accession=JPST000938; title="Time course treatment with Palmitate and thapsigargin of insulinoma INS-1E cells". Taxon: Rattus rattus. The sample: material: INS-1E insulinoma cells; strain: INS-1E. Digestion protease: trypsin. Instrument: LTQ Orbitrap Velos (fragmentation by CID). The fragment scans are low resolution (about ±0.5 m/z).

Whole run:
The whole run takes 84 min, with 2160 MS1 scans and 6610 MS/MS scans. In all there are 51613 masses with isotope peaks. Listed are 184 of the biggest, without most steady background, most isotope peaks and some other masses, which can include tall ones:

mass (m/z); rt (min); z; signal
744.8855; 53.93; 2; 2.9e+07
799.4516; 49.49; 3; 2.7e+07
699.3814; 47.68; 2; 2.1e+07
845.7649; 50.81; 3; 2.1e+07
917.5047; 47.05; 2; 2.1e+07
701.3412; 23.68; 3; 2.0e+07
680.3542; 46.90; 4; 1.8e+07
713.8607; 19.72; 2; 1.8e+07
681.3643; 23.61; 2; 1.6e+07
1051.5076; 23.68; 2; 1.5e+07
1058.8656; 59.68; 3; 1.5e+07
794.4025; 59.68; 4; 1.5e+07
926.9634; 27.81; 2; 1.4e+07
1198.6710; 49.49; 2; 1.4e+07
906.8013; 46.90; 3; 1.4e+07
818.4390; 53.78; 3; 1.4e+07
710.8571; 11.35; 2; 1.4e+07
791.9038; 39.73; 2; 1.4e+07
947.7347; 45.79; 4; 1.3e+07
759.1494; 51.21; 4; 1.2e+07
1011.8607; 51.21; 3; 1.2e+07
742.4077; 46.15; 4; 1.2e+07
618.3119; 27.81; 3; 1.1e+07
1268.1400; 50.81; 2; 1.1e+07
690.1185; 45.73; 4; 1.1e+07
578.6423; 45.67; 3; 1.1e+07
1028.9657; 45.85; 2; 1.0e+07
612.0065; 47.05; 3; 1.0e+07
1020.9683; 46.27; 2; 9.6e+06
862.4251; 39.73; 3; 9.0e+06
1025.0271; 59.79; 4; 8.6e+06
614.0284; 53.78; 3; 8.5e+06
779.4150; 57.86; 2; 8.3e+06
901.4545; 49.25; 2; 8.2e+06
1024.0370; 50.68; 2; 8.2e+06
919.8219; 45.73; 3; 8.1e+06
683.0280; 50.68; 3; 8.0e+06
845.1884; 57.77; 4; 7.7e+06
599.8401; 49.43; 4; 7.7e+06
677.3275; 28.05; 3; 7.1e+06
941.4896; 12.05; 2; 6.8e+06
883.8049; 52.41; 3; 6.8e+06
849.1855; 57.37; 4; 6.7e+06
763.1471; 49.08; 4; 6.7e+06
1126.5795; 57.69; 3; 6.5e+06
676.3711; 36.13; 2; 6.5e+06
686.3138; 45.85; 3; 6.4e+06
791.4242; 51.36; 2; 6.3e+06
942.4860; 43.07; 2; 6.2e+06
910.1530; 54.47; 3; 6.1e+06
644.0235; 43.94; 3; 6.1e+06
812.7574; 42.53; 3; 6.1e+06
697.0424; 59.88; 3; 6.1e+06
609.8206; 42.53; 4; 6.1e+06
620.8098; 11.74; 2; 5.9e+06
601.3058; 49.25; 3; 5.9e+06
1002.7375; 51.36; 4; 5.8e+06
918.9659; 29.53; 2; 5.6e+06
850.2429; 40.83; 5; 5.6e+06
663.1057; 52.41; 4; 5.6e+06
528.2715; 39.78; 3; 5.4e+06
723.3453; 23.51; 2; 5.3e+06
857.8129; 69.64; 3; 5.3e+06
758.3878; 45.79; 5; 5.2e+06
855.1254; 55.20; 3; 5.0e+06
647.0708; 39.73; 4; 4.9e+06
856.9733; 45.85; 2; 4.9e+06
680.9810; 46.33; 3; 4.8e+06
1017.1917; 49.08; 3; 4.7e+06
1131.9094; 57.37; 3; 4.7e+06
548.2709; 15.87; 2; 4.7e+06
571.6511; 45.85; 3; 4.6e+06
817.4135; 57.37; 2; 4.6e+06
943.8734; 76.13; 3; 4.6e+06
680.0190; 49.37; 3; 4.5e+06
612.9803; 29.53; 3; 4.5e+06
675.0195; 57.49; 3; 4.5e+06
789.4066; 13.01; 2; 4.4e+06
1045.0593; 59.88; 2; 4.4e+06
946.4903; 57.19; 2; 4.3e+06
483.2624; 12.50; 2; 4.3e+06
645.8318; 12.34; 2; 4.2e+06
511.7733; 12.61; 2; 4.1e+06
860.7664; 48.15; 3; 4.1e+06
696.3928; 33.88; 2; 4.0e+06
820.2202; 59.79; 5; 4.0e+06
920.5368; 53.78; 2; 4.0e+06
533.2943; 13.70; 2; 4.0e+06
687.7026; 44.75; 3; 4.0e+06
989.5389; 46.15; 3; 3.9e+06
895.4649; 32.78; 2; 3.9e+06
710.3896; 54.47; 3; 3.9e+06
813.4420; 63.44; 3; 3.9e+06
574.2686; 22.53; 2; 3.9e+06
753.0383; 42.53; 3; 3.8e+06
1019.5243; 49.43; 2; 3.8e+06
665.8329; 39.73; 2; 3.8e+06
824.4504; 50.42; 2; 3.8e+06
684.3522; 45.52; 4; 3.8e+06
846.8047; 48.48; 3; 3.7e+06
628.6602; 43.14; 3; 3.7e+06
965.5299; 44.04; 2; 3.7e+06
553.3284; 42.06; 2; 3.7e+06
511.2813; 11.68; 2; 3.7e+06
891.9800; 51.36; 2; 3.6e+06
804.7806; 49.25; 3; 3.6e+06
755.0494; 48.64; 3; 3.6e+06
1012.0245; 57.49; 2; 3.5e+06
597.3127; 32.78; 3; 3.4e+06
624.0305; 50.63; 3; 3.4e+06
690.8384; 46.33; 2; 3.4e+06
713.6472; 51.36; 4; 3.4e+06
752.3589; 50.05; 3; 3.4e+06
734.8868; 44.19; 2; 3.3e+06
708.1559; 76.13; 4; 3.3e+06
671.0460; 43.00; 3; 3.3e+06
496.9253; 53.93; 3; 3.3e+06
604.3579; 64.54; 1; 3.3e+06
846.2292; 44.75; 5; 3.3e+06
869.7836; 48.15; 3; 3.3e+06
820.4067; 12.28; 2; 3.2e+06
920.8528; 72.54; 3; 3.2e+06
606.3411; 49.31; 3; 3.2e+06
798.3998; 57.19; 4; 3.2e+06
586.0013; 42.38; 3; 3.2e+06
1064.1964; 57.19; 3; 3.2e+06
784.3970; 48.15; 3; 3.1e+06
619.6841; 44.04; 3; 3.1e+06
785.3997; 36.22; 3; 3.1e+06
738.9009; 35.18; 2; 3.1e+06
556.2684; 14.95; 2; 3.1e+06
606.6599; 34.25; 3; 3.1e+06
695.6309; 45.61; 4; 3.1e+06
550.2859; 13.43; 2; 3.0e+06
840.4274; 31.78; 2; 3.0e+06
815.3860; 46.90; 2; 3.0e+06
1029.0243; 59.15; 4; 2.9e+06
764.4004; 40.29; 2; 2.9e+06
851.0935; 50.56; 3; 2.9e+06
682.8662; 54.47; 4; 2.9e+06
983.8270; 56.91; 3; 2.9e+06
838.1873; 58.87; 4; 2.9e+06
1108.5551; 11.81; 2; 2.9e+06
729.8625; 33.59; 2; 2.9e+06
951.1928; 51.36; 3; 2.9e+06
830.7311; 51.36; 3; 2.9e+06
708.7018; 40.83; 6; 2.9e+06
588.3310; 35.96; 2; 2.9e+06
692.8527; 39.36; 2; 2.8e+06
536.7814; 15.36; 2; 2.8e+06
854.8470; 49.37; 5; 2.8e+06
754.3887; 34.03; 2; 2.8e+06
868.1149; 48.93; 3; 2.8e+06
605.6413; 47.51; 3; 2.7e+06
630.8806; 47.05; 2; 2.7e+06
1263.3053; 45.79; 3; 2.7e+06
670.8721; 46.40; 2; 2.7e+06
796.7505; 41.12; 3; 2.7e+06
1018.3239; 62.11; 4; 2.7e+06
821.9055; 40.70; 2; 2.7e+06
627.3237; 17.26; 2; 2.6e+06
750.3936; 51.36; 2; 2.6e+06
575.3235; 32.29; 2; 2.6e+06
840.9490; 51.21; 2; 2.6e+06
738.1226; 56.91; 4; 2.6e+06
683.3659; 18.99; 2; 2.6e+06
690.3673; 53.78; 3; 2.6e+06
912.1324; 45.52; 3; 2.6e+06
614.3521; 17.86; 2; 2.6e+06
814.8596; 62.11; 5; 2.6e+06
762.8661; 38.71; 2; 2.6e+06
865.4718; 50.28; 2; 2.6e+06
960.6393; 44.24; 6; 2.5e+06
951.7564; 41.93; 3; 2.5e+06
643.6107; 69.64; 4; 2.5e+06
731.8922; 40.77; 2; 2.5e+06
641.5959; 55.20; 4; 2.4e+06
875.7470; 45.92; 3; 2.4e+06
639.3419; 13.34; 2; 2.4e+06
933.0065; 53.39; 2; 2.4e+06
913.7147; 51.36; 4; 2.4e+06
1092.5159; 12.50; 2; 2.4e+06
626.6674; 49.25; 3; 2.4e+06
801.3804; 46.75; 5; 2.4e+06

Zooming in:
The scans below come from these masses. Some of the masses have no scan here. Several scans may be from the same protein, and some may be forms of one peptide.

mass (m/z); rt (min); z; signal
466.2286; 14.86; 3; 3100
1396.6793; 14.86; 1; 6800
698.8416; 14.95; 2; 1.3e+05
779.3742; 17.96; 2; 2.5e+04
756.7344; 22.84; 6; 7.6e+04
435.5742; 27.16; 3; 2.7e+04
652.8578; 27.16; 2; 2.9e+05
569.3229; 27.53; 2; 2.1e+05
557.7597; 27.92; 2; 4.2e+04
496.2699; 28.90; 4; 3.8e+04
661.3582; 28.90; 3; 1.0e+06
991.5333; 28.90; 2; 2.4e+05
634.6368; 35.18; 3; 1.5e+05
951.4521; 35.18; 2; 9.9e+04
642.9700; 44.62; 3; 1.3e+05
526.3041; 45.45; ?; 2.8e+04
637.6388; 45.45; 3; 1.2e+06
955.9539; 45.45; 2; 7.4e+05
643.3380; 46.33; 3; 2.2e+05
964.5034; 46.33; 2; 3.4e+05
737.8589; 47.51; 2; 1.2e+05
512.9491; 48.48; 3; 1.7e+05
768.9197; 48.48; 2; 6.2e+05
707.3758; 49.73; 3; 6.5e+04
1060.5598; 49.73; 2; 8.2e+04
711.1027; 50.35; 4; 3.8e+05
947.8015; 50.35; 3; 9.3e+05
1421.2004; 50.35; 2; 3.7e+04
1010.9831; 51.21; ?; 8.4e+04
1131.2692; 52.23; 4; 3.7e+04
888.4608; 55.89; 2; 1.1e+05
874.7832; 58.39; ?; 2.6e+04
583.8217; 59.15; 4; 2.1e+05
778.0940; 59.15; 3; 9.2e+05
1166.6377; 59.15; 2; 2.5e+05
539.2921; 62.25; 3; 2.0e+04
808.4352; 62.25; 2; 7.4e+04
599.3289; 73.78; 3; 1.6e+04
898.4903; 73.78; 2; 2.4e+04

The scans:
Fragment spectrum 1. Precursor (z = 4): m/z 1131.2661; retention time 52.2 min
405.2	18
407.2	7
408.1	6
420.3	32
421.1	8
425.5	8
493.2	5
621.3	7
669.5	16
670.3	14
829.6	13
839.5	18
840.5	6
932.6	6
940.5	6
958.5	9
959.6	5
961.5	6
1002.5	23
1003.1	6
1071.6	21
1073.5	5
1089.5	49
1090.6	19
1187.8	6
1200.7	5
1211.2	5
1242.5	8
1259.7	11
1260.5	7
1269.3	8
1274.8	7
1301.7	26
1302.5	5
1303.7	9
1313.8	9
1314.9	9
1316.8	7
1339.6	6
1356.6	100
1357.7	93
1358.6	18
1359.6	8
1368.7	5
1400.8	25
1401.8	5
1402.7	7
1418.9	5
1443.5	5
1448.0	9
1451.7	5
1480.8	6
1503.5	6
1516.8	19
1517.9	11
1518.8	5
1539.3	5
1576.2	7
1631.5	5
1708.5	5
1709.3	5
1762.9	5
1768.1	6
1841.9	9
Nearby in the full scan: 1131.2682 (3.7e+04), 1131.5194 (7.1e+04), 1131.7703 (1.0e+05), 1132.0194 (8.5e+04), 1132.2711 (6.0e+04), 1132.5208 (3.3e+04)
Ranked matches:
1. [iTRAQ8plex]-DGTFNYSPDVYC[Carbamidomethyl]TK[iTRAQ8plex]YDEATGLC[Carbamidomethyl]PEGDEC[Carbamidomethyl]PFLHR | fairly high, 90%
Protein: Unk zinc finger (Unk, D3ZV40, Rattus norvegicus)
Annotation:
m/z 669.5: y5
m/z 829.6: y6
m/z 958.5: y7
m/z 1073.5: y8
m/z 1259.7: y10
m/z 1356.6: y11
m/z 1516.8: y12
m/z 420.3: b1
m/z 839.5: b5
m/z 1002.5: b6
m/z 1089.5: b7
m/z 1301.7: b9
m/z 1400.8: b10
m/z 1418.9: b19++
m/z 940.5: y7-H2O
m/z 1242.5: y10-NH3
m/z 1339.6: y11-NH3
m/z 1841.9: y16-NH3
m/z 1708.5: y26-H2O++
m/z 1071.6: b7-H2O
m/z 421.1: b1 isotope
m/z 840.5: b5 isotope
m/z 959.6: y7 isotope
m/z 1090.6: b7 isotope
m/z 1260.5: y10 isotope
m/z 1357.7: y11 isotope
m/z 1401.8: b10 isotope
m/z 1517.9: y12 isotope

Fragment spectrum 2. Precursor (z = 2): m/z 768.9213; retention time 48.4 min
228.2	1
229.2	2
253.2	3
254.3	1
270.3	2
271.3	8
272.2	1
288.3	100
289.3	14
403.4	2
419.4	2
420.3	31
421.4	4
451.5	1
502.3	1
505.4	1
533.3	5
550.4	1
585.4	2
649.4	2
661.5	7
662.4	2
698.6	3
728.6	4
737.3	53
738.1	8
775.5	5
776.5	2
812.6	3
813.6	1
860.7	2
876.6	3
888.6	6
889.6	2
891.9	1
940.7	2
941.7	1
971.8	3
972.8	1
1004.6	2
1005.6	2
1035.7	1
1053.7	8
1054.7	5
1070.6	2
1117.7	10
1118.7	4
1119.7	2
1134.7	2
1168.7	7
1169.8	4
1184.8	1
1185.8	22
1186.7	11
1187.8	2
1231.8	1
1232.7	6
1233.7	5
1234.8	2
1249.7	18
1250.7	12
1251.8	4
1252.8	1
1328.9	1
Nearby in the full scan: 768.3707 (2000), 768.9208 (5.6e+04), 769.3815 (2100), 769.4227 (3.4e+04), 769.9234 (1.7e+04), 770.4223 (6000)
Ranked matches:
1. [iTRAQ8plex]-DLQNLM[Oxidation]VDLR | high, 99%
Protein: Mitochondrial potassium channel (Ccdc51, Q5PPN7, Rattus norvegicus)
Annotation:
m/z 288.3: y2
m/z 502.3: y4
m/z 876.6: y7
m/z 1117.7: y9
m/z 420.3: b1
m/z 533.3: b2
m/z 661.5: b3
m/z 775.5: b4
m/z 888.6: b5
m/z 1035.7: b6
m/z 1134.7: b7
m/z 1249.7: b8
m/z 270.3: y2-H2O
m/z 271.3: y2-NH3
m/z 1232.7: b8-NH3
m/z 421.4: b1 isotope
m/z 662.4: b3 isotope
m/z 776.5: b4 isotope
m/z 889.6: b5 isotope
m/z 1118.7: y9 isotope
m/z 1233.7: b8-NH3 isotope
m/z 1250.7: b8 isotope

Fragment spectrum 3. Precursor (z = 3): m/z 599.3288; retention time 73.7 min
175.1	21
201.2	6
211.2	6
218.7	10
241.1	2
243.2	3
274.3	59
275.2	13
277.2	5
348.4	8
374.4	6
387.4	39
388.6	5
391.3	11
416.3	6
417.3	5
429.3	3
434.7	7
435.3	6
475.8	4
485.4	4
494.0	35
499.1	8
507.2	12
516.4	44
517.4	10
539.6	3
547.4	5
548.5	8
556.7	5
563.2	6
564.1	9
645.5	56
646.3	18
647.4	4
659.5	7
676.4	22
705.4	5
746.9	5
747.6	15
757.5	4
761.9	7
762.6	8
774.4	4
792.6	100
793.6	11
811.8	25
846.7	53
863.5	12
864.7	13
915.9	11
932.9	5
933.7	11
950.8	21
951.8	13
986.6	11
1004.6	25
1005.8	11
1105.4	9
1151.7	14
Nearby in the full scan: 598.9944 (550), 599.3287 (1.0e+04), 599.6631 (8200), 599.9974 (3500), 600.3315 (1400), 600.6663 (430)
Ranked matches:
1. [iTRAQ8plex]-IEEAVSAFEELVR | high, 99%
Protein: Aspartate-beta-hydroxylase (Asph, A0ABK0M848, Rattus norvegicus)
Annotation:
m/z 175.1: y1
m/z 274.3: y2
m/z 387.4: y3
m/z 516.4: y4
m/z 645.5: y5
m/z 792.6: y6
m/z 863.5: y7
m/z 475.8: y8++
m/z 547.4: b2
m/z 676.4: b3
m/z 747.6: b4
m/z 846.7: b5
m/z 933.7: b6
m/z 1004.6: b7
m/z 1151.7: b8
m/z 705.4: b10++
m/z 811.8: b12++
m/z 986.6: b7-H2O
m/z 494.0: b7-H2O++
m/z 517.4: y4 isotope
m/z 646.3: y5 isotope
m/z 793.6: y6 isotope

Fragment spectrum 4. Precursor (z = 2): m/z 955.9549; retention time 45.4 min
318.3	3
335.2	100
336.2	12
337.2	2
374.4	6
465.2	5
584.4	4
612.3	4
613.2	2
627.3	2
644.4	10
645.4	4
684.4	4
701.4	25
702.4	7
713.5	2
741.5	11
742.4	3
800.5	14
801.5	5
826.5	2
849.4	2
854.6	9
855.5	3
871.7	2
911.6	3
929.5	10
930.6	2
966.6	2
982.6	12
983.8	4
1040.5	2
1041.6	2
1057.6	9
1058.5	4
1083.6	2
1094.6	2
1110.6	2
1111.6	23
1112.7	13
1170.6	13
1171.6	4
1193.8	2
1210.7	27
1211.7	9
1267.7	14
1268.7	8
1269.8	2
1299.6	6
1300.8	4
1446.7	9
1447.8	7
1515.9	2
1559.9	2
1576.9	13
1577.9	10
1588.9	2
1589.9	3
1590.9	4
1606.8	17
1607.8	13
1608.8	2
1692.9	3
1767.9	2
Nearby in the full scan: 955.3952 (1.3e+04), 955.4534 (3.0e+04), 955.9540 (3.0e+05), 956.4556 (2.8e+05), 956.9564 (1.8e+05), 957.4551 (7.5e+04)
Ranked matches:
1. [iTRAQ8plex]-C[Carbamidomethyl]FELQEVGPPDC[Carbamidomethyl]R | high, 99%
Protein: Autotaxin (Enpp2, Q64610, Rattus norvegicus)
Annotation:
m/z 335.2: y2
m/z 644.4: y5
m/z 701.4: y6
m/z 800.5: y7
m/z 929.5: y8
m/z 1057.6: y9
m/z 1170.6: y10
m/z 1299.6: y11
m/z 1446.7: y12
m/z 612.3: b2
m/z 741.5: b3
m/z 854.6: b4
m/z 982.6: b5
m/z 1111.6: b6
m/z 1210.7: b7
m/z 1267.7: b8
m/z 1576.9: b11
m/z 318.3: y2-NH3
m/z 627.3: y5-NH3
m/z 684.4: y6-NH3
m/z 911.6: y8-H2O
m/z 1040.5: y9-NH3
m/z 1094.6: b6-NH3
m/z 1193.8: b7-NH3
m/z 584.4: a2
m/z 713.5: a3
m/z 826.5: a4
m/z 1083.6: a6
m/z 613.2: b2 isotope
m/z 645.4: y5 isotope
m/z 702.4: y6 isotope
m/z 742.4: b3 isotope
m/z 801.5: y7 isotope
m/z 855.5: b4 isotope
m/z 930.6: y8 isotope
m/z 983.8: b5 isotope
m/z 1058.5: y9 isotope
m/z 1112.7: b6 isotope
m/z 1171.6: y10 isotope
m/z 1211.7: b7 isotope
m/z 1268.7: b8 isotope
m/z 1300.8: y11 isotope
m/z 1447.8: y12 isotope
m/z 1577.9: b11 isotope

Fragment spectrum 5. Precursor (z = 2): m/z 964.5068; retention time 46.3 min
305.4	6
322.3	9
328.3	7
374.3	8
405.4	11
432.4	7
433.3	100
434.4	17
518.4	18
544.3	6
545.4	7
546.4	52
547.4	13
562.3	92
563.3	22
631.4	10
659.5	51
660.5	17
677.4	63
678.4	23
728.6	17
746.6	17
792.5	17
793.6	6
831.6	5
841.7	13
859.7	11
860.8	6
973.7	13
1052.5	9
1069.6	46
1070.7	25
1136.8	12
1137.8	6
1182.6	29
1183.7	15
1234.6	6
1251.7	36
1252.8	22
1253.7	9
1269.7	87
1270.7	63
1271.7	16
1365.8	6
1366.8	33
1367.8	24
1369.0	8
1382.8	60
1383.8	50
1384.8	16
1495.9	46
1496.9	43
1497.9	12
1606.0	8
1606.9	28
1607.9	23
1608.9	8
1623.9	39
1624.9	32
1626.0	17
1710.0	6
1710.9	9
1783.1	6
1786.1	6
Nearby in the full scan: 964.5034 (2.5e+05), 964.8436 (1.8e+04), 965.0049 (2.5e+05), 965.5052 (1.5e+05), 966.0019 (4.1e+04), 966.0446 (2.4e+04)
Ranked matches:
1. [iTRAQ8plex]-QILSLNYDDSTAAGR | high, 99%
Protein: WASH complex subunit 5 (Washc5, A0A8I6AFP0, Rattus norvegicus)
Annotation:
m/z 374.3: y4
m/z 562.3: y6
m/z 677.4: y7
m/z 792.5: y8
m/z 1069.6: y10
m/z 1182.6: y11
m/z 1269.7: y12
m/z 1382.8: y13
m/z 1495.9: y14
m/z 433.3: b1
m/z 546.4: b2
m/z 659.5: b3
m/z 746.6: b4
m/z 859.7: b5
m/z 973.7: b6
m/z 1136.8: b7
m/z 1251.7: b8
m/z 1366.8: b9
m/z 1626.0: b12
m/z 544.3: y6-H2O
m/z 545.4: y6-NH3
m/z 1052.5: y10-NH3
m/z 1365.8: y13-NH3
m/z 728.6: b4-H2O
m/z 841.7: b5-H2O
m/z 1234.6: b8-NH3
m/z 405.4: a1
m/z 518.4: a2
m/z 631.4: a3
m/z 831.6: a5
m/z 434.4: b1 isotope
m/z 547.4: b2 isotope
m/z 563.3: y6 isotope
m/z 660.5: b3 isotope
m/z 678.4: y7 isotope
m/z 793.6: y8 isotope
m/z 860.8: b5 isotope
m/z 1070.7: y10 isotope
m/z 1137.8: b7 isotope
m/z 1183.7: y11 isotope
m/z 1252.8: b8 isotope
m/z 1270.7: y12 isotope
m/z 1367.8: b9 isotope
m/z 1383.8: y13 isotope
m/z 1496.9: y14 isotope

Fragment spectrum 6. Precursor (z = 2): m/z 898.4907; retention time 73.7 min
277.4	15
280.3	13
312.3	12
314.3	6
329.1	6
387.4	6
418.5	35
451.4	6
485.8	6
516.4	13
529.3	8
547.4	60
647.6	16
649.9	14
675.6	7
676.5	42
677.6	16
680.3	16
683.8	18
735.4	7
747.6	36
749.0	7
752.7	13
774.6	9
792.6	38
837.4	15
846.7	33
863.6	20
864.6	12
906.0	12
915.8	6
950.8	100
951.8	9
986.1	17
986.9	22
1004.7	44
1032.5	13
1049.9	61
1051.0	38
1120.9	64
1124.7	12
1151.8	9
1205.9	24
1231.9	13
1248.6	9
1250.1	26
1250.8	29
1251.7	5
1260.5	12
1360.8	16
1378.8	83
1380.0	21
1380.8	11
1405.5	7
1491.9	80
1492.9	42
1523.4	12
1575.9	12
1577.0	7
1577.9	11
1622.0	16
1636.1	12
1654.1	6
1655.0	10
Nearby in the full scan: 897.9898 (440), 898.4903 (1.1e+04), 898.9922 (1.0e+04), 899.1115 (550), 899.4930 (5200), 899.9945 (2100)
Same neutral mass as scan 3, in a different charge state and at about the same time. Recurring here: scan 3's b4, b5, b7, b8, y3, y4, y6 and y7.
Ranked matches:
1. [iTRAQ8plex]-IEEAVSAFEELVR | high, 99%
Protein: Aspartate-beta-hydroxylase (Asph, A0ABK0M848, Rattus norvegicus)
Annotation:
m/z 387.4: y3
m/z 516.4: y4
m/z 792.6: y6
m/z 863.6: y7
m/z 950.8: y8
m/z 1049.9: y9
m/z 1120.9: y10
m/z 1378.8: y12
m/z 418.5: b1
m/z 547.4: b2
m/z 676.5: b3
m/z 747.6: b4
m/z 846.7: b5
m/z 1004.7: b7
m/z 1151.8: b8
m/z 1622.0: b12
m/z 774.6: y6-H2O
m/z 1360.8: y12-H2O
m/z 915.8: b6-H2O
m/z 677.6: b3 isotope
m/z 864.6: y7 isotope
m/z 951.8: y8 isotope
m/z 1051.0: y9 isotope
m/z 1380.0: y12 isotope

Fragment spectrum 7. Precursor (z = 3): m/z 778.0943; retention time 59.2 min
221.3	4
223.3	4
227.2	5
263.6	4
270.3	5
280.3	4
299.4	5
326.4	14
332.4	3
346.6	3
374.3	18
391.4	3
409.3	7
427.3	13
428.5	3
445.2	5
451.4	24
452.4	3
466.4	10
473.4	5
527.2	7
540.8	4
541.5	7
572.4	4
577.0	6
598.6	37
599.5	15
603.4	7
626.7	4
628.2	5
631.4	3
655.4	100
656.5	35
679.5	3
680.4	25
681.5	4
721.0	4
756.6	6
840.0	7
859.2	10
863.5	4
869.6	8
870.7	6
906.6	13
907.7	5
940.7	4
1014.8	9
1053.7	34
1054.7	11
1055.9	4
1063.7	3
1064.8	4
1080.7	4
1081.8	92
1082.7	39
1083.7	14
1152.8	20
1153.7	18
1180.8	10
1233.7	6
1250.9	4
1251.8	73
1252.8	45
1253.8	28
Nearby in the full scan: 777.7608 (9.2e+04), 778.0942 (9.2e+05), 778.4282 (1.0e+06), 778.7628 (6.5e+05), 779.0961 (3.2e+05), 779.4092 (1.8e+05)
Ranked matches:
1. [iTRAQ8plex]-EM[Oxidation]VPEFVVPDLTGFK[iTRAQ8plex] | high, 99%
Protein: Large ribosomal subunit protein mL41 (Mrpl41, Q5BJX1, Rattus norvegicus)
Annotation:
m/z 451.4: y1
m/z 598.6: y2
m/z 655.4: y3
m/z 756.6: y4
m/z 869.6: y5
m/z 1081.8: y7
m/z 541.5: y7++
m/z 1180.8: y8
m/z 680.4: b3
m/z 906.6: b5
m/z 1053.7: b6
m/z 1152.8: b7
m/z 577.0: b7++
m/z 1251.8: b8
m/z 626.7: b8++
m/z 1063.7: y7-H2O
m/z 1233.7: b8-H2O
m/z 859.2: b13-H2O++
m/z 452.4: y1 isotope
m/z 599.5: y2 isotope
m/z 656.5: y3 isotope
m/z 681.5: b3 isotope
m/z 870.7: y5 isotope
m/z 907.7: b5 isotope
m/z 1054.7: b6 isotope
m/z 1082.7: y7 isotope
m/z 1153.7: b7 isotope
m/z 1252.8: b8 isotope

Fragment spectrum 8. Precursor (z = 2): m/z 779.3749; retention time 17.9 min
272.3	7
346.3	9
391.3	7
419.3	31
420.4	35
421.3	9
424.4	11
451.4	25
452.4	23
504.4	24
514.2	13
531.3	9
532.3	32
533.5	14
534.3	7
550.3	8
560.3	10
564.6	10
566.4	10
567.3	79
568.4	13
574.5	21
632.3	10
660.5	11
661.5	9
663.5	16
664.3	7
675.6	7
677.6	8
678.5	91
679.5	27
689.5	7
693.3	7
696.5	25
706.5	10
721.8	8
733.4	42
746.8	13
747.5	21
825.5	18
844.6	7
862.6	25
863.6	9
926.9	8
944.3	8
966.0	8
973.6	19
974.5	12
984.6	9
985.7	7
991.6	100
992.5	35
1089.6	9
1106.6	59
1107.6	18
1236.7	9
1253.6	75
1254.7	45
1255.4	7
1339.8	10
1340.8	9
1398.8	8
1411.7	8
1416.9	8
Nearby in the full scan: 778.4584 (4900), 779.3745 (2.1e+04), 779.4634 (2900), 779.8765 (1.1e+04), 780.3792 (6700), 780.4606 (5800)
Ranked matches:
1. [iTRAQ8plex]-FDEETTNGQGR | high, 99%
Protein: Tropomodulin-2 (Tmod2, P70566, Rattus norvegicus)
Annotation:
m/z 531.3: y5
m/z 632.3: y6
m/z 733.4: y7
m/z 862.6: y8
m/z 991.6: y9
m/z 1106.6: y10
m/z 452.4: b1
m/z 567.3: b2
m/z 696.5: b3
m/z 825.5: b4
m/z 844.6: y8-H2O
m/z 1089.6: y10-NH3
m/z 678.5: b3-H2O
m/z 424.4: a1
m/z 568.4: b2 isotope
m/z 679.5: b3-H2O isotope
m/z 863.6: y8 isotope
m/z 992.5: y9 isotope
m/z 1107.6: y10 isotope

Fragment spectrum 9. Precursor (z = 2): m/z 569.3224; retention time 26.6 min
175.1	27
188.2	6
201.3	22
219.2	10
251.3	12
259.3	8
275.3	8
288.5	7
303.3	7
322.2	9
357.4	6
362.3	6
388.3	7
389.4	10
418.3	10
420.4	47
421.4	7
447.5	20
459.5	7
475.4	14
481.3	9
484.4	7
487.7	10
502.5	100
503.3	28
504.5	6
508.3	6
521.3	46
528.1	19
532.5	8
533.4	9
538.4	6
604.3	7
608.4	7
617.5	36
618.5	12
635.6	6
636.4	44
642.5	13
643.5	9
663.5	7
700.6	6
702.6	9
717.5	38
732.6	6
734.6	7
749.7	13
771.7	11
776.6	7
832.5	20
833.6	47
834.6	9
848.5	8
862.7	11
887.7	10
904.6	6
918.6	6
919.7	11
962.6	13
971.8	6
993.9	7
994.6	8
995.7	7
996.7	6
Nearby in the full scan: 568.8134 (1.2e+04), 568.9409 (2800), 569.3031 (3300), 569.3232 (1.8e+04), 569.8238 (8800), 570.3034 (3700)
Ranked matches:
1. [iTRAQ8plex]-TDDLITR | high, 99%
Protein: CCR4-NOT transcription complex, subunit 1 (Cnot1, G3V7M0, Rattus norvegicus)
Annotation:
m/z 175.1: y1
m/z 389.4: y3
m/z 502.5: y4
m/z 617.5: y5
m/z 732.6: y6
m/z 521.3: b2
m/z 636.4: b3
m/z 749.7: b4
m/z 862.7: b5
m/z 259.3: y2-NH3
m/z 484.4: y4-H2O
m/z 608.4: a3

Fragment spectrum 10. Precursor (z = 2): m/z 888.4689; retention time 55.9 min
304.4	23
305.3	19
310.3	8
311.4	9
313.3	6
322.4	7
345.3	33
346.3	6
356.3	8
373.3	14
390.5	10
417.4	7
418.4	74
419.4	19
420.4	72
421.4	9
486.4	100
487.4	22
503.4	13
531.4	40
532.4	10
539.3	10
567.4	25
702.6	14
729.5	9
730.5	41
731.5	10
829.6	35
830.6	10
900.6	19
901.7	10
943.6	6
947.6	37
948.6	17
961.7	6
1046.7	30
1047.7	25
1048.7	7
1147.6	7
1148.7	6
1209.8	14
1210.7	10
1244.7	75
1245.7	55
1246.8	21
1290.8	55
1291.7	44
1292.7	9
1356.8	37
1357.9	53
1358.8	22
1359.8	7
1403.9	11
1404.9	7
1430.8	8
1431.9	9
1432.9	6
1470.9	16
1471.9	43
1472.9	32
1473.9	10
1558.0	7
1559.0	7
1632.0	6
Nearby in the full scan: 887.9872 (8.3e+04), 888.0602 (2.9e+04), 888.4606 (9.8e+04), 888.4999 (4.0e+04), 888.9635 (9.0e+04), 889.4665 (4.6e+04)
Ranked matches:
1. [iTRAQ8plex]-DFYVAFQDLPTR | high, 99%
Protein: DNA replication licensing factor MCM6 (Mcm6, A0ABK0L4H1, Rattus norvegicus)
Annotation:
m/z 373.3: y3
m/z 486.4: y4
m/z 729.5: y6
m/z 947.6: y8
m/z 1046.7: y9
m/z 1209.8: y10
m/z 1356.8: y11
m/z 420.4: b1
m/z 567.4: b2
m/z 730.5: b3
m/z 829.6: b4
m/z 900.6: b5
m/z 1290.8: b8
m/z 1403.9: b9
m/z 539.3: a2
m/z 702.6: a3
m/z 421.4: b1 isotope
m/z 487.4: y4 isotope
m/z 731.5: b3 isotope
m/z 830.6: b4 isotope
m/z 901.7: b5 isotope
m/z 948.6: y8 isotope
m/z 1210.7: y10 isotope
m/z 1291.7: b8 isotope
m/z 1404.9: b9 isotope

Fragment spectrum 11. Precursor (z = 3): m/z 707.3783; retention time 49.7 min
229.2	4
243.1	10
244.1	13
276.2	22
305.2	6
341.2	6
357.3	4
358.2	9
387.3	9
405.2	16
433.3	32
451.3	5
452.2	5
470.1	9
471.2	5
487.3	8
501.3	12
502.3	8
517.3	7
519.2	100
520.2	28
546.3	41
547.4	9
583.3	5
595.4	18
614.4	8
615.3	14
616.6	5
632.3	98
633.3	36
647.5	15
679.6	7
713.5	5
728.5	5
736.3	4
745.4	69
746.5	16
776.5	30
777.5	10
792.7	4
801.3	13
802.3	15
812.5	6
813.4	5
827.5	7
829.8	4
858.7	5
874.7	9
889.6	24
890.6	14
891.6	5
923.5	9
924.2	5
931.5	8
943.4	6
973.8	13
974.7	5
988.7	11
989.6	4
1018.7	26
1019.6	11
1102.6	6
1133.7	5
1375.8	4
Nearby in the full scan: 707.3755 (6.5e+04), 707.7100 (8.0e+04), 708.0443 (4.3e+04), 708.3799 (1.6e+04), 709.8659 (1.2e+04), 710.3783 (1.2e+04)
Ranked matches:
1. [iTRAQ8plex]-QITELENGGEILNETR | high, 99%
Protein: Glutamyl-tRNA(Gln) amidotransferase subunit B, mitochondrial (Gatb, A6J5Y1, Rattus norvegicus)
Annotation:
m/z 276.2: y2
m/z 405.2: y3
m/z 519.2: y4
m/z 632.3: y5
m/z 745.4: y6
m/z 874.7: y7
m/z 931.5: y8
m/z 1102.6: y10
m/z 433.3: b1
m/z 546.3: b2
m/z 647.5: b3
m/z 776.5: b4
m/z 889.6: b5
m/z 1018.7: b6
m/z 595.4: b8++
m/z 1375.8: b10
m/z 801.3: b12++
m/z 858.7: b13++
m/z 973.8: b15++
m/z 501.3: y4-H2O
m/z 614.4: y5-H2O
m/z 679.6: b10-H2O++
m/z 792.7: b12-H2O++
m/z 520.2: y4 isotope
m/z 547.4: b2 isotope
m/z 633.3: y5 isotope
m/z 746.5: y6 isotope
m/z 777.5: b4 isotope
m/z 890.6: b5 isotope
m/z 1019.6: b6 isotope

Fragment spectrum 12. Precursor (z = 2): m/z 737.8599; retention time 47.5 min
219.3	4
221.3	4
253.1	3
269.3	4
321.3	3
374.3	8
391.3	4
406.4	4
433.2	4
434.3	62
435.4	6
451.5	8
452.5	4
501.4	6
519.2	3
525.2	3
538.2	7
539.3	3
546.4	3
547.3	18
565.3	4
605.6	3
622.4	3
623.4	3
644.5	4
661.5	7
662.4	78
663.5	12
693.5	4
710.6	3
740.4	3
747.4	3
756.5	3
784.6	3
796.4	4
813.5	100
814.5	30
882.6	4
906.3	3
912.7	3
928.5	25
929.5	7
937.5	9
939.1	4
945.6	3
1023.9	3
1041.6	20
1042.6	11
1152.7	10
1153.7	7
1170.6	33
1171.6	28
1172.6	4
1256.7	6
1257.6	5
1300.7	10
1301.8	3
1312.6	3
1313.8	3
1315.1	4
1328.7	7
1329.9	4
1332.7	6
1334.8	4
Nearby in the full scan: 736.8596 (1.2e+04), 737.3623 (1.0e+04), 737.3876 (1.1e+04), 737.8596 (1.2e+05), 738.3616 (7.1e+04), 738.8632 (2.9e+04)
Ranked matches:
1. [iTRAQ8plex]-EIDGW[Dioxidation]FSER | fairly high, 90%
Protein: Zinc fingers and homeoboxes protein 3 (Zhx3, Q80Z36, Rattus norvegicus)
Annotation:
m/z 391.3: y3
m/z 756.5: y5
m/z 813.5: y6
m/z 928.5: y7
m/z 1041.6: y8
m/z 434.3: b1
m/z 547.3: b2
m/z 662.4: b3
m/z 937.5: b5
m/z 1300.7: b8
m/z 374.3: y3-NH3
m/z 796.4: y6-NH3
m/z 644.5: b3-H2O
m/z 406.4: a1
m/z 435.4: b1 isotope
m/z 663.5: b3 isotope
m/z 814.5: y6 isotope
m/z 929.5: y7 isotope
m/z 1042.6: y8 isotope
m/z 1301.8: b8 isotope

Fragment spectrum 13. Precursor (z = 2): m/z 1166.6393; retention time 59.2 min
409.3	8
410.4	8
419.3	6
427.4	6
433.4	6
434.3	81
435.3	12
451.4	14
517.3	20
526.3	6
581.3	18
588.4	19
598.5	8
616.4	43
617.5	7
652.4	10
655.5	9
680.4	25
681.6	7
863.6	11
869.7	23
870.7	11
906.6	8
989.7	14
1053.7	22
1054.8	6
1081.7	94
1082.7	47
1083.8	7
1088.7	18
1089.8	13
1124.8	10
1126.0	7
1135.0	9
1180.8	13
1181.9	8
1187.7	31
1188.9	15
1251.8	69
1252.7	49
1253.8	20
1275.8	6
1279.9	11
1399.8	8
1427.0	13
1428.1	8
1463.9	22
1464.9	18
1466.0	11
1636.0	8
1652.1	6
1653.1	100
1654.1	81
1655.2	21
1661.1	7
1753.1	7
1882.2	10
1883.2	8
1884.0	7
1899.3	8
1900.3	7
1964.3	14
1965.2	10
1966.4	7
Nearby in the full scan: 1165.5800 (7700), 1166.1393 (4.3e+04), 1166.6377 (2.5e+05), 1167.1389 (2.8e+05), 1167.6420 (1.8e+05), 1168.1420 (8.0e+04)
Same neutral mass as scan 7, at another charge and at about the same time. Shared peaks include that scan's b6, b8, y1, y2, y3, y5, y7 and y8.
Ranked matches:
1. [iTRAQ8plex]-EM[Oxidation]VPEFVVPDLTGFK[iTRAQ8plex] | high, 99%
Protein: Large ribosomal subunit protein mL41 (Mrpl41, Q5BJX1, Rattus norvegicus)
Annotation:
m/z 451.4: y1
m/z 598.5: y2
m/z 655.5: y3
m/z 869.7: y5
m/z 1081.7: y7
m/z 1180.8: y8
m/z 1279.9: y9
m/z 1427.0: y10
m/z 1653.1: y12
m/z 1899.3: y14
m/z 434.3: b1
m/z 680.4: b3
m/z 906.6: b5
m/z 1053.7: b6
m/z 1251.8: b8
m/z 1463.9: b10
m/z 433.4: y1-H2O
m/z 1636.0: y12-NH3
m/z 652.4: a3
m/z 1124.8: a7
m/z 1882.2: b14 or y14-NH3
m/z 435.3: b1 isotope
m/z 681.6: b3 isotope
m/z 870.7: y5 isotope
m/z 1054.8: b6 isotope
m/z 1082.7: y7 isotope
m/z 1181.9: y8 isotope
m/z 1252.7: b8 isotope
m/z 1428.1: y10 isotope
m/z 1464.9: b10 isotope
m/z 1654.1: y12 isotope
m/z 1900.3: y14 isotope

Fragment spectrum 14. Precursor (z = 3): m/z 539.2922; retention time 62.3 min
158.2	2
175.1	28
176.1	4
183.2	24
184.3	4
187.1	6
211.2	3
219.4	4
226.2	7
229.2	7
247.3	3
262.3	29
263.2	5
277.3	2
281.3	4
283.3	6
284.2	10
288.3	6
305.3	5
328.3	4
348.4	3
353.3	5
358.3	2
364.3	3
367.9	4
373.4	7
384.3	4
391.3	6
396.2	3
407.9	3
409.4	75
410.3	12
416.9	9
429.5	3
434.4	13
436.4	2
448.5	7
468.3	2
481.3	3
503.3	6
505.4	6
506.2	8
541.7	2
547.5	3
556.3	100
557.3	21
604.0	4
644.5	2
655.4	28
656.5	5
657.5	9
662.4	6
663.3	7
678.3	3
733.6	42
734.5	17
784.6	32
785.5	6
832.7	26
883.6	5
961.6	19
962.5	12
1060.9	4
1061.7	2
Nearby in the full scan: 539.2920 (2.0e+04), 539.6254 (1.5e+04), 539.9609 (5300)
Ranked matches:
1. [iTRAQ8plex]-ELDAVEVFFSR | high, 99%
Protein: Alpha/beta hydrolase domain-containing protein 17C (Abhd17c, B5DFK7, Rattus norvegicus)
Annotation:
m/z 175.1: y1
m/z 262.3: y2
m/z 409.4: y3
m/z 556.3: y4
m/z 655.4: y5
m/z 328.3: y5++
m/z 784.6: y6
m/z 883.6: y7
m/z 434.4: b1
m/z 547.5: b2
m/z 662.4: b3
m/z 733.6: b4
m/z 832.7: b5
m/z 416.9: b5++
m/z 961.6: b6
m/z 1060.9: b7
m/z 158.2: y1-NH3
m/z 391.3: y3-H2O
m/z 644.5: b3-H2O
m/z 410.3: y3 isotope
m/z 557.3: y4 isotope
m/z 656.5: y5 isotope
m/z 734.5: b4 isotope
m/z 785.5: y6 isotope
m/z 962.5: b6 isotope
m/z 1061.7: b7 isotope

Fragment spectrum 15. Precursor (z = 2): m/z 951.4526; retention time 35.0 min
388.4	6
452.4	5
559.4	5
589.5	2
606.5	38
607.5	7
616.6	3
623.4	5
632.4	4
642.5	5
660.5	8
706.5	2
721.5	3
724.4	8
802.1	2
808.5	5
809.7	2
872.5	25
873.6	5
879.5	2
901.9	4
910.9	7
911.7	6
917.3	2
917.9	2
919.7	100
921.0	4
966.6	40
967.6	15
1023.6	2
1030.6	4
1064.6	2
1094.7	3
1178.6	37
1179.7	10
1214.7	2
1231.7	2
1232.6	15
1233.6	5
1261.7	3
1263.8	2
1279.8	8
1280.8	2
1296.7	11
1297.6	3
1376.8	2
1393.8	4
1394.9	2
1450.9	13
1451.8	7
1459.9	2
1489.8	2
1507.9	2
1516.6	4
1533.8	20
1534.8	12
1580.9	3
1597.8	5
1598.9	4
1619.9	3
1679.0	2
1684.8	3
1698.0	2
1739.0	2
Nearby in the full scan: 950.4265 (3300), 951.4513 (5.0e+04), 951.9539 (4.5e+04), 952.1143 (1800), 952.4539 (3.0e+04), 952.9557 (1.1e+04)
Ranked matches:
1. [iTRAQ8plex]-M[Oxidation]GNTPDSASDNLGFR | high, 99%
Protein: Inactive C-alpha-formylglycine-generating enzyme 2 (Sumf2, A6J0P7, Rattus norvegicus)
Annotation:
m/z 606.5: y5
m/z 721.5: y6
m/z 808.5: y7
m/z 879.5: y8
m/z 966.6: y9
m/z 1178.6: y11
m/z 1279.8: y12
m/z 1450.9: y14
m/z 452.4: b1
m/z 623.4: b3
m/z 724.4: b4
m/z 1023.6: b7
m/z 1094.7: b8
m/z 1296.7: b10
m/z 1580.9: b13
m/z 1064.6: y10-NH3
m/z 1261.7: y12-H2O
m/z 1376.8: y13-NH3
m/z 706.5: b4-H2O
m/z 607.5: y5 isotope
m/z 809.7: y7 isotope
m/z 967.6: y9 isotope
m/z 1179.7: y11 isotope
m/z 1280.8: y12 isotope
m/z 1297.6: b10 isotope
m/z 1451.8: y14 isotope

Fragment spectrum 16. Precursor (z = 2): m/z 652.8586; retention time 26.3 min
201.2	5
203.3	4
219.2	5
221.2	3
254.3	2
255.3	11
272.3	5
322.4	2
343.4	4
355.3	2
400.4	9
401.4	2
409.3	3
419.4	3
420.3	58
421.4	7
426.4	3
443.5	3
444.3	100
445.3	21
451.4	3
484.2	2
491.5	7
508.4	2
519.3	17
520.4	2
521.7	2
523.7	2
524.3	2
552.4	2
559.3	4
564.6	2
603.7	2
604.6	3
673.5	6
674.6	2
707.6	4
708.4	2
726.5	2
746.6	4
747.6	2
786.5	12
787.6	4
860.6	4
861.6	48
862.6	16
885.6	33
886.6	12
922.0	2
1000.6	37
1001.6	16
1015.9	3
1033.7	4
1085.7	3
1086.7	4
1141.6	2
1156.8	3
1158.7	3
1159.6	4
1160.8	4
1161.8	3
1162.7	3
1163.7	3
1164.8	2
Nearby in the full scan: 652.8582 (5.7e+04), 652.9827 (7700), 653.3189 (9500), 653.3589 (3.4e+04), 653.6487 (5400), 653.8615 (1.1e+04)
Ranked matches:
1. [iTRAQ8plex]-DVLNDTAPR | high, 99%
Protein: Glutamine--tRNA ligase (Qars1, Q66H61, Rattus norvegicus)
Annotation:
m/z 272.3: y2
m/z 343.4: y3
m/z 444.3: y4
m/z 559.3: y5
m/z 673.5: y6
m/z 786.5: y7
m/z 885.6: y8
m/z 443.5: y8++
m/z 420.3: b1
m/z 519.3: b2
m/z 746.6: b4
m/z 861.6: b5
m/z 1033.7: b7
m/z 254.3: y2-H2O
m/z 255.3: y2-NH3
m/z 426.4: y4-H2O
m/z 491.5: a2
m/z 604.6: a3
m/z 421.4: b1 isotope
m/z 445.3: y4 isotope
m/z 520.4: b2 isotope
m/z 674.6: y6 isotope
m/z 747.6: b4 isotope
m/z 787.6: y7 isotope
m/z 862.6: b5 isotope
m/z 886.6: y8 isotope

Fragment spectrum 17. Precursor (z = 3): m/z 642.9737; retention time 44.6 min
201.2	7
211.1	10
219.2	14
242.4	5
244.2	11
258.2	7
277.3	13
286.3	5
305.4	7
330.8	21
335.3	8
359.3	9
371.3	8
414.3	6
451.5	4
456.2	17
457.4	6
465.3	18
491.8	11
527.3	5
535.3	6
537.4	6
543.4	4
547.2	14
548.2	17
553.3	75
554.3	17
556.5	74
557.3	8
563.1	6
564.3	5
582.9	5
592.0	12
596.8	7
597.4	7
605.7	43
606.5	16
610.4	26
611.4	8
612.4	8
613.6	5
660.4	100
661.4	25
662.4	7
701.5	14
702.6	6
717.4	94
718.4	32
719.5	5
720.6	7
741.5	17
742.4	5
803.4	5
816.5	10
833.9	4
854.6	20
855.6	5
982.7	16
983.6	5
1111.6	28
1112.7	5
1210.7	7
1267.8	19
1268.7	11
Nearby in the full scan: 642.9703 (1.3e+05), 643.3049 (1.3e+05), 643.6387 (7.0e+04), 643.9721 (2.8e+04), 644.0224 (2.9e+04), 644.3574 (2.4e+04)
Compared with scan 4, this peptide measures about 16.00 Da heavier. Recurring here: scan 4's b3, b4, b5, b6, b7, b8 and y2. Shifted by that mass: that scan's y5 to 660.4, y6 to 717.4, y7 to 816.5.
Ranked matches:
1. [iTRAQ8plex]-C[Carbamidomethyl]FELQEVGP[Oxidation]PDC[Carbamidomethyl]R | low, 50%
2. [iTRAQ8plex]-C[Carbamidomethyl]FELQEVGPP[Oxidation]DC[Carbamidomethyl]R | very low, 25%
The peaks do not settle the modification site.
Protein: Autotaxin (Enpp2, Q64610, Rattus norvegicus), if the peptide is right
Annotation for the leading candidate:
m/z 335.3: y2
m/z 660.4: y5
m/z 330.8: y5++
m/z 717.4: y6
m/z 359.3: y6++
m/z 816.5: y7
m/z 537.4: y9++
m/z 465.3: b1
m/z 741.5: b3
m/z 371.3: b3++
m/z 854.6: b4
m/z 982.7: b5
m/z 491.8: b5++
m/z 1111.6: b6
m/z 556.5: b6++
m/z 1210.7: b7
m/z 605.7: b7++
m/z 1267.8: b8
m/z 661.4: y5 isotope
m/z 718.4: y6 isotope
m/z 742.4: b3 isotope
m/z 855.6: b4 isotope
m/z 983.6: b5 isotope
m/z 1112.7: b6 isotope
m/z 1268.7: b8 isotope

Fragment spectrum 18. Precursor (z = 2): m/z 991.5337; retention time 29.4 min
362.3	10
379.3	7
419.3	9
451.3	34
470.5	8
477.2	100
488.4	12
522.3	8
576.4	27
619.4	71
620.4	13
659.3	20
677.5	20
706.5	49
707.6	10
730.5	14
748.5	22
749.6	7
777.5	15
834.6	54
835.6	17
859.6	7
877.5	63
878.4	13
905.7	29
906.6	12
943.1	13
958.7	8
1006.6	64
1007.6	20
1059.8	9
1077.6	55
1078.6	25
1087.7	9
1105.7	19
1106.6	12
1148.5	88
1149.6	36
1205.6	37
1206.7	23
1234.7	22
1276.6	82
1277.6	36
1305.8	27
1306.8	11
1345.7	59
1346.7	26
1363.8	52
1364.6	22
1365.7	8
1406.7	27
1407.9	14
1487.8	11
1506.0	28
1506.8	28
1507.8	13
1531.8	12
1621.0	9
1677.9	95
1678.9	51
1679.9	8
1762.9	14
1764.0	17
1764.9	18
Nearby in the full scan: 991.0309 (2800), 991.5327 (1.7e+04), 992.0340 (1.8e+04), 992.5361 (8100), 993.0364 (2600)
Ranked matches:
1. [iTRAQ8plex]-GDVTAEEAAGASPAK[iTRAQ8plex] | high, 99%
Protein: MARCKS-related protein (Marcksl1, Q9EPH2, Rattus norvegicus)
Annotation:
m/z 451.3: y1
m/z 522.3: y2
m/z 619.4: y3
m/z 706.5: y4
m/z 777.5: y5
m/z 834.6: y6
m/z 905.7: y7
m/z 1105.7: y9
m/z 1234.7: y10
m/z 1305.8: y11
m/z 1406.7: y12
m/z 1506.0: y13
m/z 1621.0: y14
m/z 362.3: b1
m/z 477.2: b2
m/z 576.4: b3
m/z 677.5: b4
m/z 748.5: b5
m/z 877.5: b6
m/z 1006.6: b7
m/z 1077.6: b8
m/z 1148.5: b9
m/z 1205.6: b10
m/z 1276.6: b11
m/z 1363.8: b12
m/z 1531.8: b14
m/z 958.7: y8-H2O
m/z 1087.7: y9-H2O
m/z 1487.8: y13-H2O
m/z 659.3: b4-H2O
m/z 730.5: b5-H2O
m/z 859.6: b6-H2O
m/z 1345.7: b12-H2O
m/z 620.4: y3 isotope
m/z 707.6: y4 isotope
m/z 749.6: b5 isotope
m/z 835.6: y6 isotope
m/z 878.4: b6 isotope
m/z 906.6: y7 isotope
m/z 1007.6: b7 isotope
m/z 1078.6: b8 isotope
m/z 1106.6: y9 isotope
m/z 1149.6: b9 isotope
m/z 1206.7: b10 isotope
m/z 1277.6: b11 isotope
m/z 1306.8: y11 isotope
m/z 1346.7: b12-H2O isotope
m/z 1364.6: b12 isotope
m/z 1407.9: y12 isotope
m/z 1506.8: y13 isotope

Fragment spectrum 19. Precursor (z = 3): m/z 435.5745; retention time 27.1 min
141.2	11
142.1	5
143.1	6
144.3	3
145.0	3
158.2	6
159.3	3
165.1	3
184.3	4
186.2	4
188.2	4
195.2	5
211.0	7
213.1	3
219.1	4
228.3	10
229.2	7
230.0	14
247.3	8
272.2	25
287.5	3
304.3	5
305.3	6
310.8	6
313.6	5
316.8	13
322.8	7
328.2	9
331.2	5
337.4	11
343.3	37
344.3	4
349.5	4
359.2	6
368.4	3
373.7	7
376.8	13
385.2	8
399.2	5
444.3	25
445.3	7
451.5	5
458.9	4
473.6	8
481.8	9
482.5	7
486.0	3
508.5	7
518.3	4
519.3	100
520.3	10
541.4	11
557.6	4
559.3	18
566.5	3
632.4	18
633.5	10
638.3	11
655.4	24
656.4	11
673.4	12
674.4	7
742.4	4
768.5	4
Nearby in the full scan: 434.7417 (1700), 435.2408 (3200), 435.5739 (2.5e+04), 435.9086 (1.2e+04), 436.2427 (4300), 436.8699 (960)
The same neutral mass as scan 16, at another charge. Shared peaks include scan 16's b2, y2, y3, y4, y5 and y6.
Ranked matches:
1. [iTRAQ8plex]-DVLNDTAPR | high, 99%
Protein: Glutamine--tRNA ligase (Qars1, Q66H61, Rattus norvegicus)
Annotation:
m/z 272.2: y2
m/z 343.3: y3
m/z 444.3: y4
m/z 559.3: y5
m/z 673.4: y6
m/z 337.4: y6++
m/z 519.3: b2
m/z 632.4: b3
m/z 316.8: b3++
m/z 373.7: b4++
m/z 481.8: b6++
m/z 158.2: y1-NH3
m/z 655.4: y6-H2O
m/z 328.2: y6-H2O++
m/z 445.3: y4 isotope
m/z 520.3: b2 isotope
m/z 656.4: y6-H2O isotope

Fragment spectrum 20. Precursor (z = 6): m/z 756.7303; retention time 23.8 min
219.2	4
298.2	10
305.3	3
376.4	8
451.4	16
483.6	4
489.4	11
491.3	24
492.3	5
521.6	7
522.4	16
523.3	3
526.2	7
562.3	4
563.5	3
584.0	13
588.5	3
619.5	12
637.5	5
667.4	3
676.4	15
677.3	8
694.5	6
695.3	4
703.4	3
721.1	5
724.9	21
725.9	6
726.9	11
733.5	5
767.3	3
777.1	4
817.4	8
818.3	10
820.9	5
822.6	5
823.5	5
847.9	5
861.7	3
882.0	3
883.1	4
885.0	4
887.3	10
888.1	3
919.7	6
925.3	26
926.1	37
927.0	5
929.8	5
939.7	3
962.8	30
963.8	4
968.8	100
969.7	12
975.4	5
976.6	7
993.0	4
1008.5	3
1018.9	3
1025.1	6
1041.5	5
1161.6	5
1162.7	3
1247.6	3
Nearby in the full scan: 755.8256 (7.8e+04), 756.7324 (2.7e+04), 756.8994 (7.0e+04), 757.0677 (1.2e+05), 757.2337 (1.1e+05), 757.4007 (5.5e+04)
Ranked matches: no reliable match

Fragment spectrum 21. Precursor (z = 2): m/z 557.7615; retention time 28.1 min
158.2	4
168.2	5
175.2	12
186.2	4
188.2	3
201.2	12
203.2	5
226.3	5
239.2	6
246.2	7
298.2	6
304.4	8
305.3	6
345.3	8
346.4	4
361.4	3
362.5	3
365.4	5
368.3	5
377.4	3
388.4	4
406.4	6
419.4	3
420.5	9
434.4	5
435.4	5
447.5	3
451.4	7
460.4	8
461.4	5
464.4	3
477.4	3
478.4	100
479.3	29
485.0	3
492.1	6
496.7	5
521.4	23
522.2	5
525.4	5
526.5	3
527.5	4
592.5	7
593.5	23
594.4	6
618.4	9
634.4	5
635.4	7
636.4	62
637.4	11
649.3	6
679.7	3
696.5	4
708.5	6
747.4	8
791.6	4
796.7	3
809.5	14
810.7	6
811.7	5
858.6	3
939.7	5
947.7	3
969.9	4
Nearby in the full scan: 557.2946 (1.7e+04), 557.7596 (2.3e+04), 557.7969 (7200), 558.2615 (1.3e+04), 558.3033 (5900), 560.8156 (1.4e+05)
Ranked matches: unidentified

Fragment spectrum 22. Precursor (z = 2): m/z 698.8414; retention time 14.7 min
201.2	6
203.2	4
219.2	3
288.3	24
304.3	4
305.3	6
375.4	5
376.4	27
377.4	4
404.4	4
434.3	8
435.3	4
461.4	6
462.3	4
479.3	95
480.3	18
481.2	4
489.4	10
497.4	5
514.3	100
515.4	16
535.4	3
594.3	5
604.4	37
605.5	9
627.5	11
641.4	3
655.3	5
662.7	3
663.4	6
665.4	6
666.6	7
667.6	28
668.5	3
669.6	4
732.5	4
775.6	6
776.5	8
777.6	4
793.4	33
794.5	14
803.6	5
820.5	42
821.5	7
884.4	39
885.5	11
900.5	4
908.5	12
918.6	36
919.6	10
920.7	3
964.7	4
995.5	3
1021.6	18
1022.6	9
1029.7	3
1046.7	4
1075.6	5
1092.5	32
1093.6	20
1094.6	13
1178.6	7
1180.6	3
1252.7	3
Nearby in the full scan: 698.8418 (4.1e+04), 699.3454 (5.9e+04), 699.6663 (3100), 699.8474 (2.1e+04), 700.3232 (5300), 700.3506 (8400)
Ranked matches:
1. [iTRAQ8plex]-ALDQADSGC[Carbamidomethyl]R | high, 99%
Protein: Mitochondrial dynamics protein MID51 (Mief1, Q5XIS8, Rattus norvegicus)
Annotation:
m/z 479.3: y4
m/z 594.3: y5
m/z 665.4: y6
m/z 793.4: y7
m/z 908.5: y8
m/z 1021.6: y9
m/z 376.4: b1
m/z 489.4: b2
m/z 604.4: b3
m/z 732.5: b4
m/z 803.6: b5
m/z 918.6: b6
m/z 776.5: y7-NH3
m/z 900.5: b6-H2O
m/z 461.4: a2
m/z 377.4: b1 isotope
m/z 480.3: y4 isotope
m/z 605.5: b3 isotope
m/z 777.6: y7-NH3 isotope
m/z 794.5: y7 isotope
m/z 919.6: b6 isotope
m/z 1022.6: y9 isotope

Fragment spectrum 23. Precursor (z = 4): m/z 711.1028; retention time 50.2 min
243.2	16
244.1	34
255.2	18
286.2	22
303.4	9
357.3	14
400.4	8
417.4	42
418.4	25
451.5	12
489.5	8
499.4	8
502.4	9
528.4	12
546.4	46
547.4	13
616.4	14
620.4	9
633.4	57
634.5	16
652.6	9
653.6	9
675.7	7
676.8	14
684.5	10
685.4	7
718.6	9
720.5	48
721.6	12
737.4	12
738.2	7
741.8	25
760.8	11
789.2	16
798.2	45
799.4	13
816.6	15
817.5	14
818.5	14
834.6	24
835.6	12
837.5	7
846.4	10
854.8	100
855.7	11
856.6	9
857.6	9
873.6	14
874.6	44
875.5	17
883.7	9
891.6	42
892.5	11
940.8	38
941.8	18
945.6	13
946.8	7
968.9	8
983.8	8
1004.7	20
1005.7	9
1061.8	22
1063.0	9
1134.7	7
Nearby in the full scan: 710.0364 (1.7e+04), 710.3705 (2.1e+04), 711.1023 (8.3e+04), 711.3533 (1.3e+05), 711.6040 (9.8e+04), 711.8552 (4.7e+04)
Ranked matches:
1. [iTRAQ8plex]-IAYSDEVRNELLGDAGNSSENQR | high, 99%
Protein: Isoform 1 of Vesicle transport through interaction with t-SNAREs homolog 1A (Vti1a, Q9JI51-2, Rattus norvegicus) (or a close relative)
Annotation:
m/z 303.4: y2
m/z 417.4: y3
m/z 546.4: y4
m/z 633.4: y5
m/z 720.5: y6
m/z 834.6: y7
m/z 891.6: y8
m/z 1134.7: y11
m/z 489.5: b2
m/z 652.6: b3
m/z 741.8: b10++
m/z 798.2: b11++
m/z 854.8: b12++
m/z 940.8: b14++
m/z 1004.7: b16++
m/z 1061.8: b17++
m/z 400.4: y3-NH3
m/z 528.4: y4-H2O
m/z 616.4: y5-NH3
m/z 816.6: y7-H2O
m/z 789.2: b11-H2O++
m/z 547.4: y4 isotope
m/z 835.6: y7 isotope
m/z 892.5: y8 isotope

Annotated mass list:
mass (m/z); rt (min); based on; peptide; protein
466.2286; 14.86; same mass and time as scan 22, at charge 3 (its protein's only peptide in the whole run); [iTRAQ8plex]-ALDQADSGC[Carbamidomethyl]R; Mief1 (rests on one peptide)
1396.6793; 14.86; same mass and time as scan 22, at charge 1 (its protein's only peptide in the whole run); [iTRAQ8plex]-ALDQADSGC[Carbamidomethyl]R; Mief1 (rests on one peptide)
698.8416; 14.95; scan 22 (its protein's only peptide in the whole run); [iTRAQ8plex]-ALDQADSGC[Carbamidomethyl]R; Mief1 (rests on one peptide)
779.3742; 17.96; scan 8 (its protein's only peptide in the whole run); [iTRAQ8plex]-FDEETTNGQGR; Tmod2 (rests on one peptide)
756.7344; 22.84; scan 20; unknown; -
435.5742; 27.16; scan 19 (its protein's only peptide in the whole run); [iTRAQ8plex]-DVLNDTAPR; Qars1 (rests on one peptide)
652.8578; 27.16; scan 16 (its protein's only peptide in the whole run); [iTRAQ8plex]-DVLNDTAPR; Qars1 (rests on one peptide)
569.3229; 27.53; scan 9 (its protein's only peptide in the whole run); [iTRAQ8plex]-TDDLITR; Cnot1 (rests on one peptide)
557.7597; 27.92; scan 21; unknown; -
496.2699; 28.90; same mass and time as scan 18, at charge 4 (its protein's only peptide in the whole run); [iTRAQ8plex]-GDVTAEEAAGASPAK[iTRAQ8plex]; Marcksl1 (rests on one peptide)
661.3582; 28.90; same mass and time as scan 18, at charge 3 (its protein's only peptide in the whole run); [iTRAQ8plex]-GDVTAEEAAGASPAK[iTRAQ8plex]; Marcksl1 (rests on one peptide)
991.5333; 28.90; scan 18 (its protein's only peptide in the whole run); [iTRAQ8plex]-GDVTAEEAAGASPAK[iTRAQ8plex]; Marcksl1 (rests on one peptide)
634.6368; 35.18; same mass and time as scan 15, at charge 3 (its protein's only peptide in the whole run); [iTRAQ8plex]-M[Oxidation]GNTPDSASDNLGFR; Sumf2 (rests on one peptide)
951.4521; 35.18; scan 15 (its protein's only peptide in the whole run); [iTRAQ8plex]-M[Oxidation]GNTPDSASDNLGFR; Sumf2 (rests on one peptide)
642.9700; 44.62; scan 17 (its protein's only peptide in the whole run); [iTRAQ8plex]-C[Carbamidomethyl]FELQEVGP[Oxidation]PDC[Carbamidomethyl]R (uncertain); Enpp2, if the peptide is right (rests on one peptide)
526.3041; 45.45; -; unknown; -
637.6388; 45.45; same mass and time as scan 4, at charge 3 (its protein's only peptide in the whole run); [iTRAQ8plex]-C[Carbamidomethyl]FELQEVGPPDC[Carbamidomethyl]R; Enpp2 (rests on one peptide)
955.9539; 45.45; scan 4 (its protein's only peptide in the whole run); [iTRAQ8plex]-C[Carbamidomethyl]FELQEVGPPDC[Carbamidomethyl]R; Enpp2 (rests on one peptide)
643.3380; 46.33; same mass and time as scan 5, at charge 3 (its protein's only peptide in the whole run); [iTRAQ8plex]-QILSLNYDDSTAAGR; Washc5 (rests on one peptide)
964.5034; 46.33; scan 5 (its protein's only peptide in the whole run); [iTRAQ8plex]-QILSLNYDDSTAAGR; Washc5 (rests on one peptide)
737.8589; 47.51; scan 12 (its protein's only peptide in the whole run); [iTRAQ8plex]-EIDGW[Dioxidation]FSER; Zhx3 (rests on one peptide)
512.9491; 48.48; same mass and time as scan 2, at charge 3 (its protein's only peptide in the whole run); [iTRAQ8plex]-DLQNLM[Oxidation]VDLR; Ccdc51 (rests on one peptide)
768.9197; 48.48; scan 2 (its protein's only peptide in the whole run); [iTRAQ8plex]-DLQNLM[Oxidation]VDLR; Ccdc51 (rests on one peptide)
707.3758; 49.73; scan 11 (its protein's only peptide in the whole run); [iTRAQ8plex]-QITELENGGEILNETR; Gatb (rests on one peptide)
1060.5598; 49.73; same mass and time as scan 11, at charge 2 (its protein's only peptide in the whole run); [iTRAQ8plex]-QITELENGGEILNETR; Gatb (rests on one peptide)
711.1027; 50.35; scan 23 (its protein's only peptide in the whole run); [iTRAQ8plex]-IAYSDEVRNELLGDAGNSSENQR; Vti1a (or a close relative) (rests on one peptide)
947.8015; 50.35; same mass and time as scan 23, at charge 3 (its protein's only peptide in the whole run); [iTRAQ8plex]-IAYSDEVRNELLGDAGNSSENQR; Vti1a (or a close relative) (rests on one peptide)
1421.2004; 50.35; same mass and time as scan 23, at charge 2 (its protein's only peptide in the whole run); [iTRAQ8plex]-IAYSDEVRNELLGDAGNSSENQR; Vti1a (or a close relative) (rests on one peptide)
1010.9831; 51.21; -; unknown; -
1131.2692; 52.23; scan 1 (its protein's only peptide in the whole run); [iTRAQ8plex]-DGTFNYSPDVYC[Carbamidomethyl]TK[iTRAQ8plex]YDEATGLC[Carbamidomethyl]PEGDEC[Carbamidomethyl]PFLHR; Unk (rests on one peptide)
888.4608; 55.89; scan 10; [iTRAQ8plex]-DFYVAFQDLPTR; Mcm6
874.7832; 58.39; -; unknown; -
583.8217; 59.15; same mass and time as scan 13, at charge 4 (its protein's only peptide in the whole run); [iTRAQ8plex]-EM[Oxidation]VPEFVVPDLTGFK[iTRAQ8plex]; Mrpl41 (rests on one peptide)
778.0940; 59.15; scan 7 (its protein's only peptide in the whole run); [iTRAQ8plex]-EM[Oxidation]VPEFVVPDLTGFK[iTRAQ8plex]; Mrpl41 (rests on one peptide)
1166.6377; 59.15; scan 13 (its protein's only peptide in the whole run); [iTRAQ8plex]-EM[Oxidation]VPEFVVPDLTGFK[iTRAQ8plex]; Mrpl41 (rests on one peptide)
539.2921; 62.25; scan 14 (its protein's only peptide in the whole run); [iTRAQ8plex]-ELDAVEVFFSR; Abhd17c (rests on one peptide)
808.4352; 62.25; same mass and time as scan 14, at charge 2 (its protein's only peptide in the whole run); [iTRAQ8plex]-ELDAVEVFFSR; Abhd17c (rests on one peptide)
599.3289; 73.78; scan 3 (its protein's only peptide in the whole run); [iTRAQ8plex]-IEEAVSAFEELVR; Asph (rests on one peptide)
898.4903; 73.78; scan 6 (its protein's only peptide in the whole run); [iTRAQ8plex]-IEEAVSAFEELVR; Asph (rests on one peptide)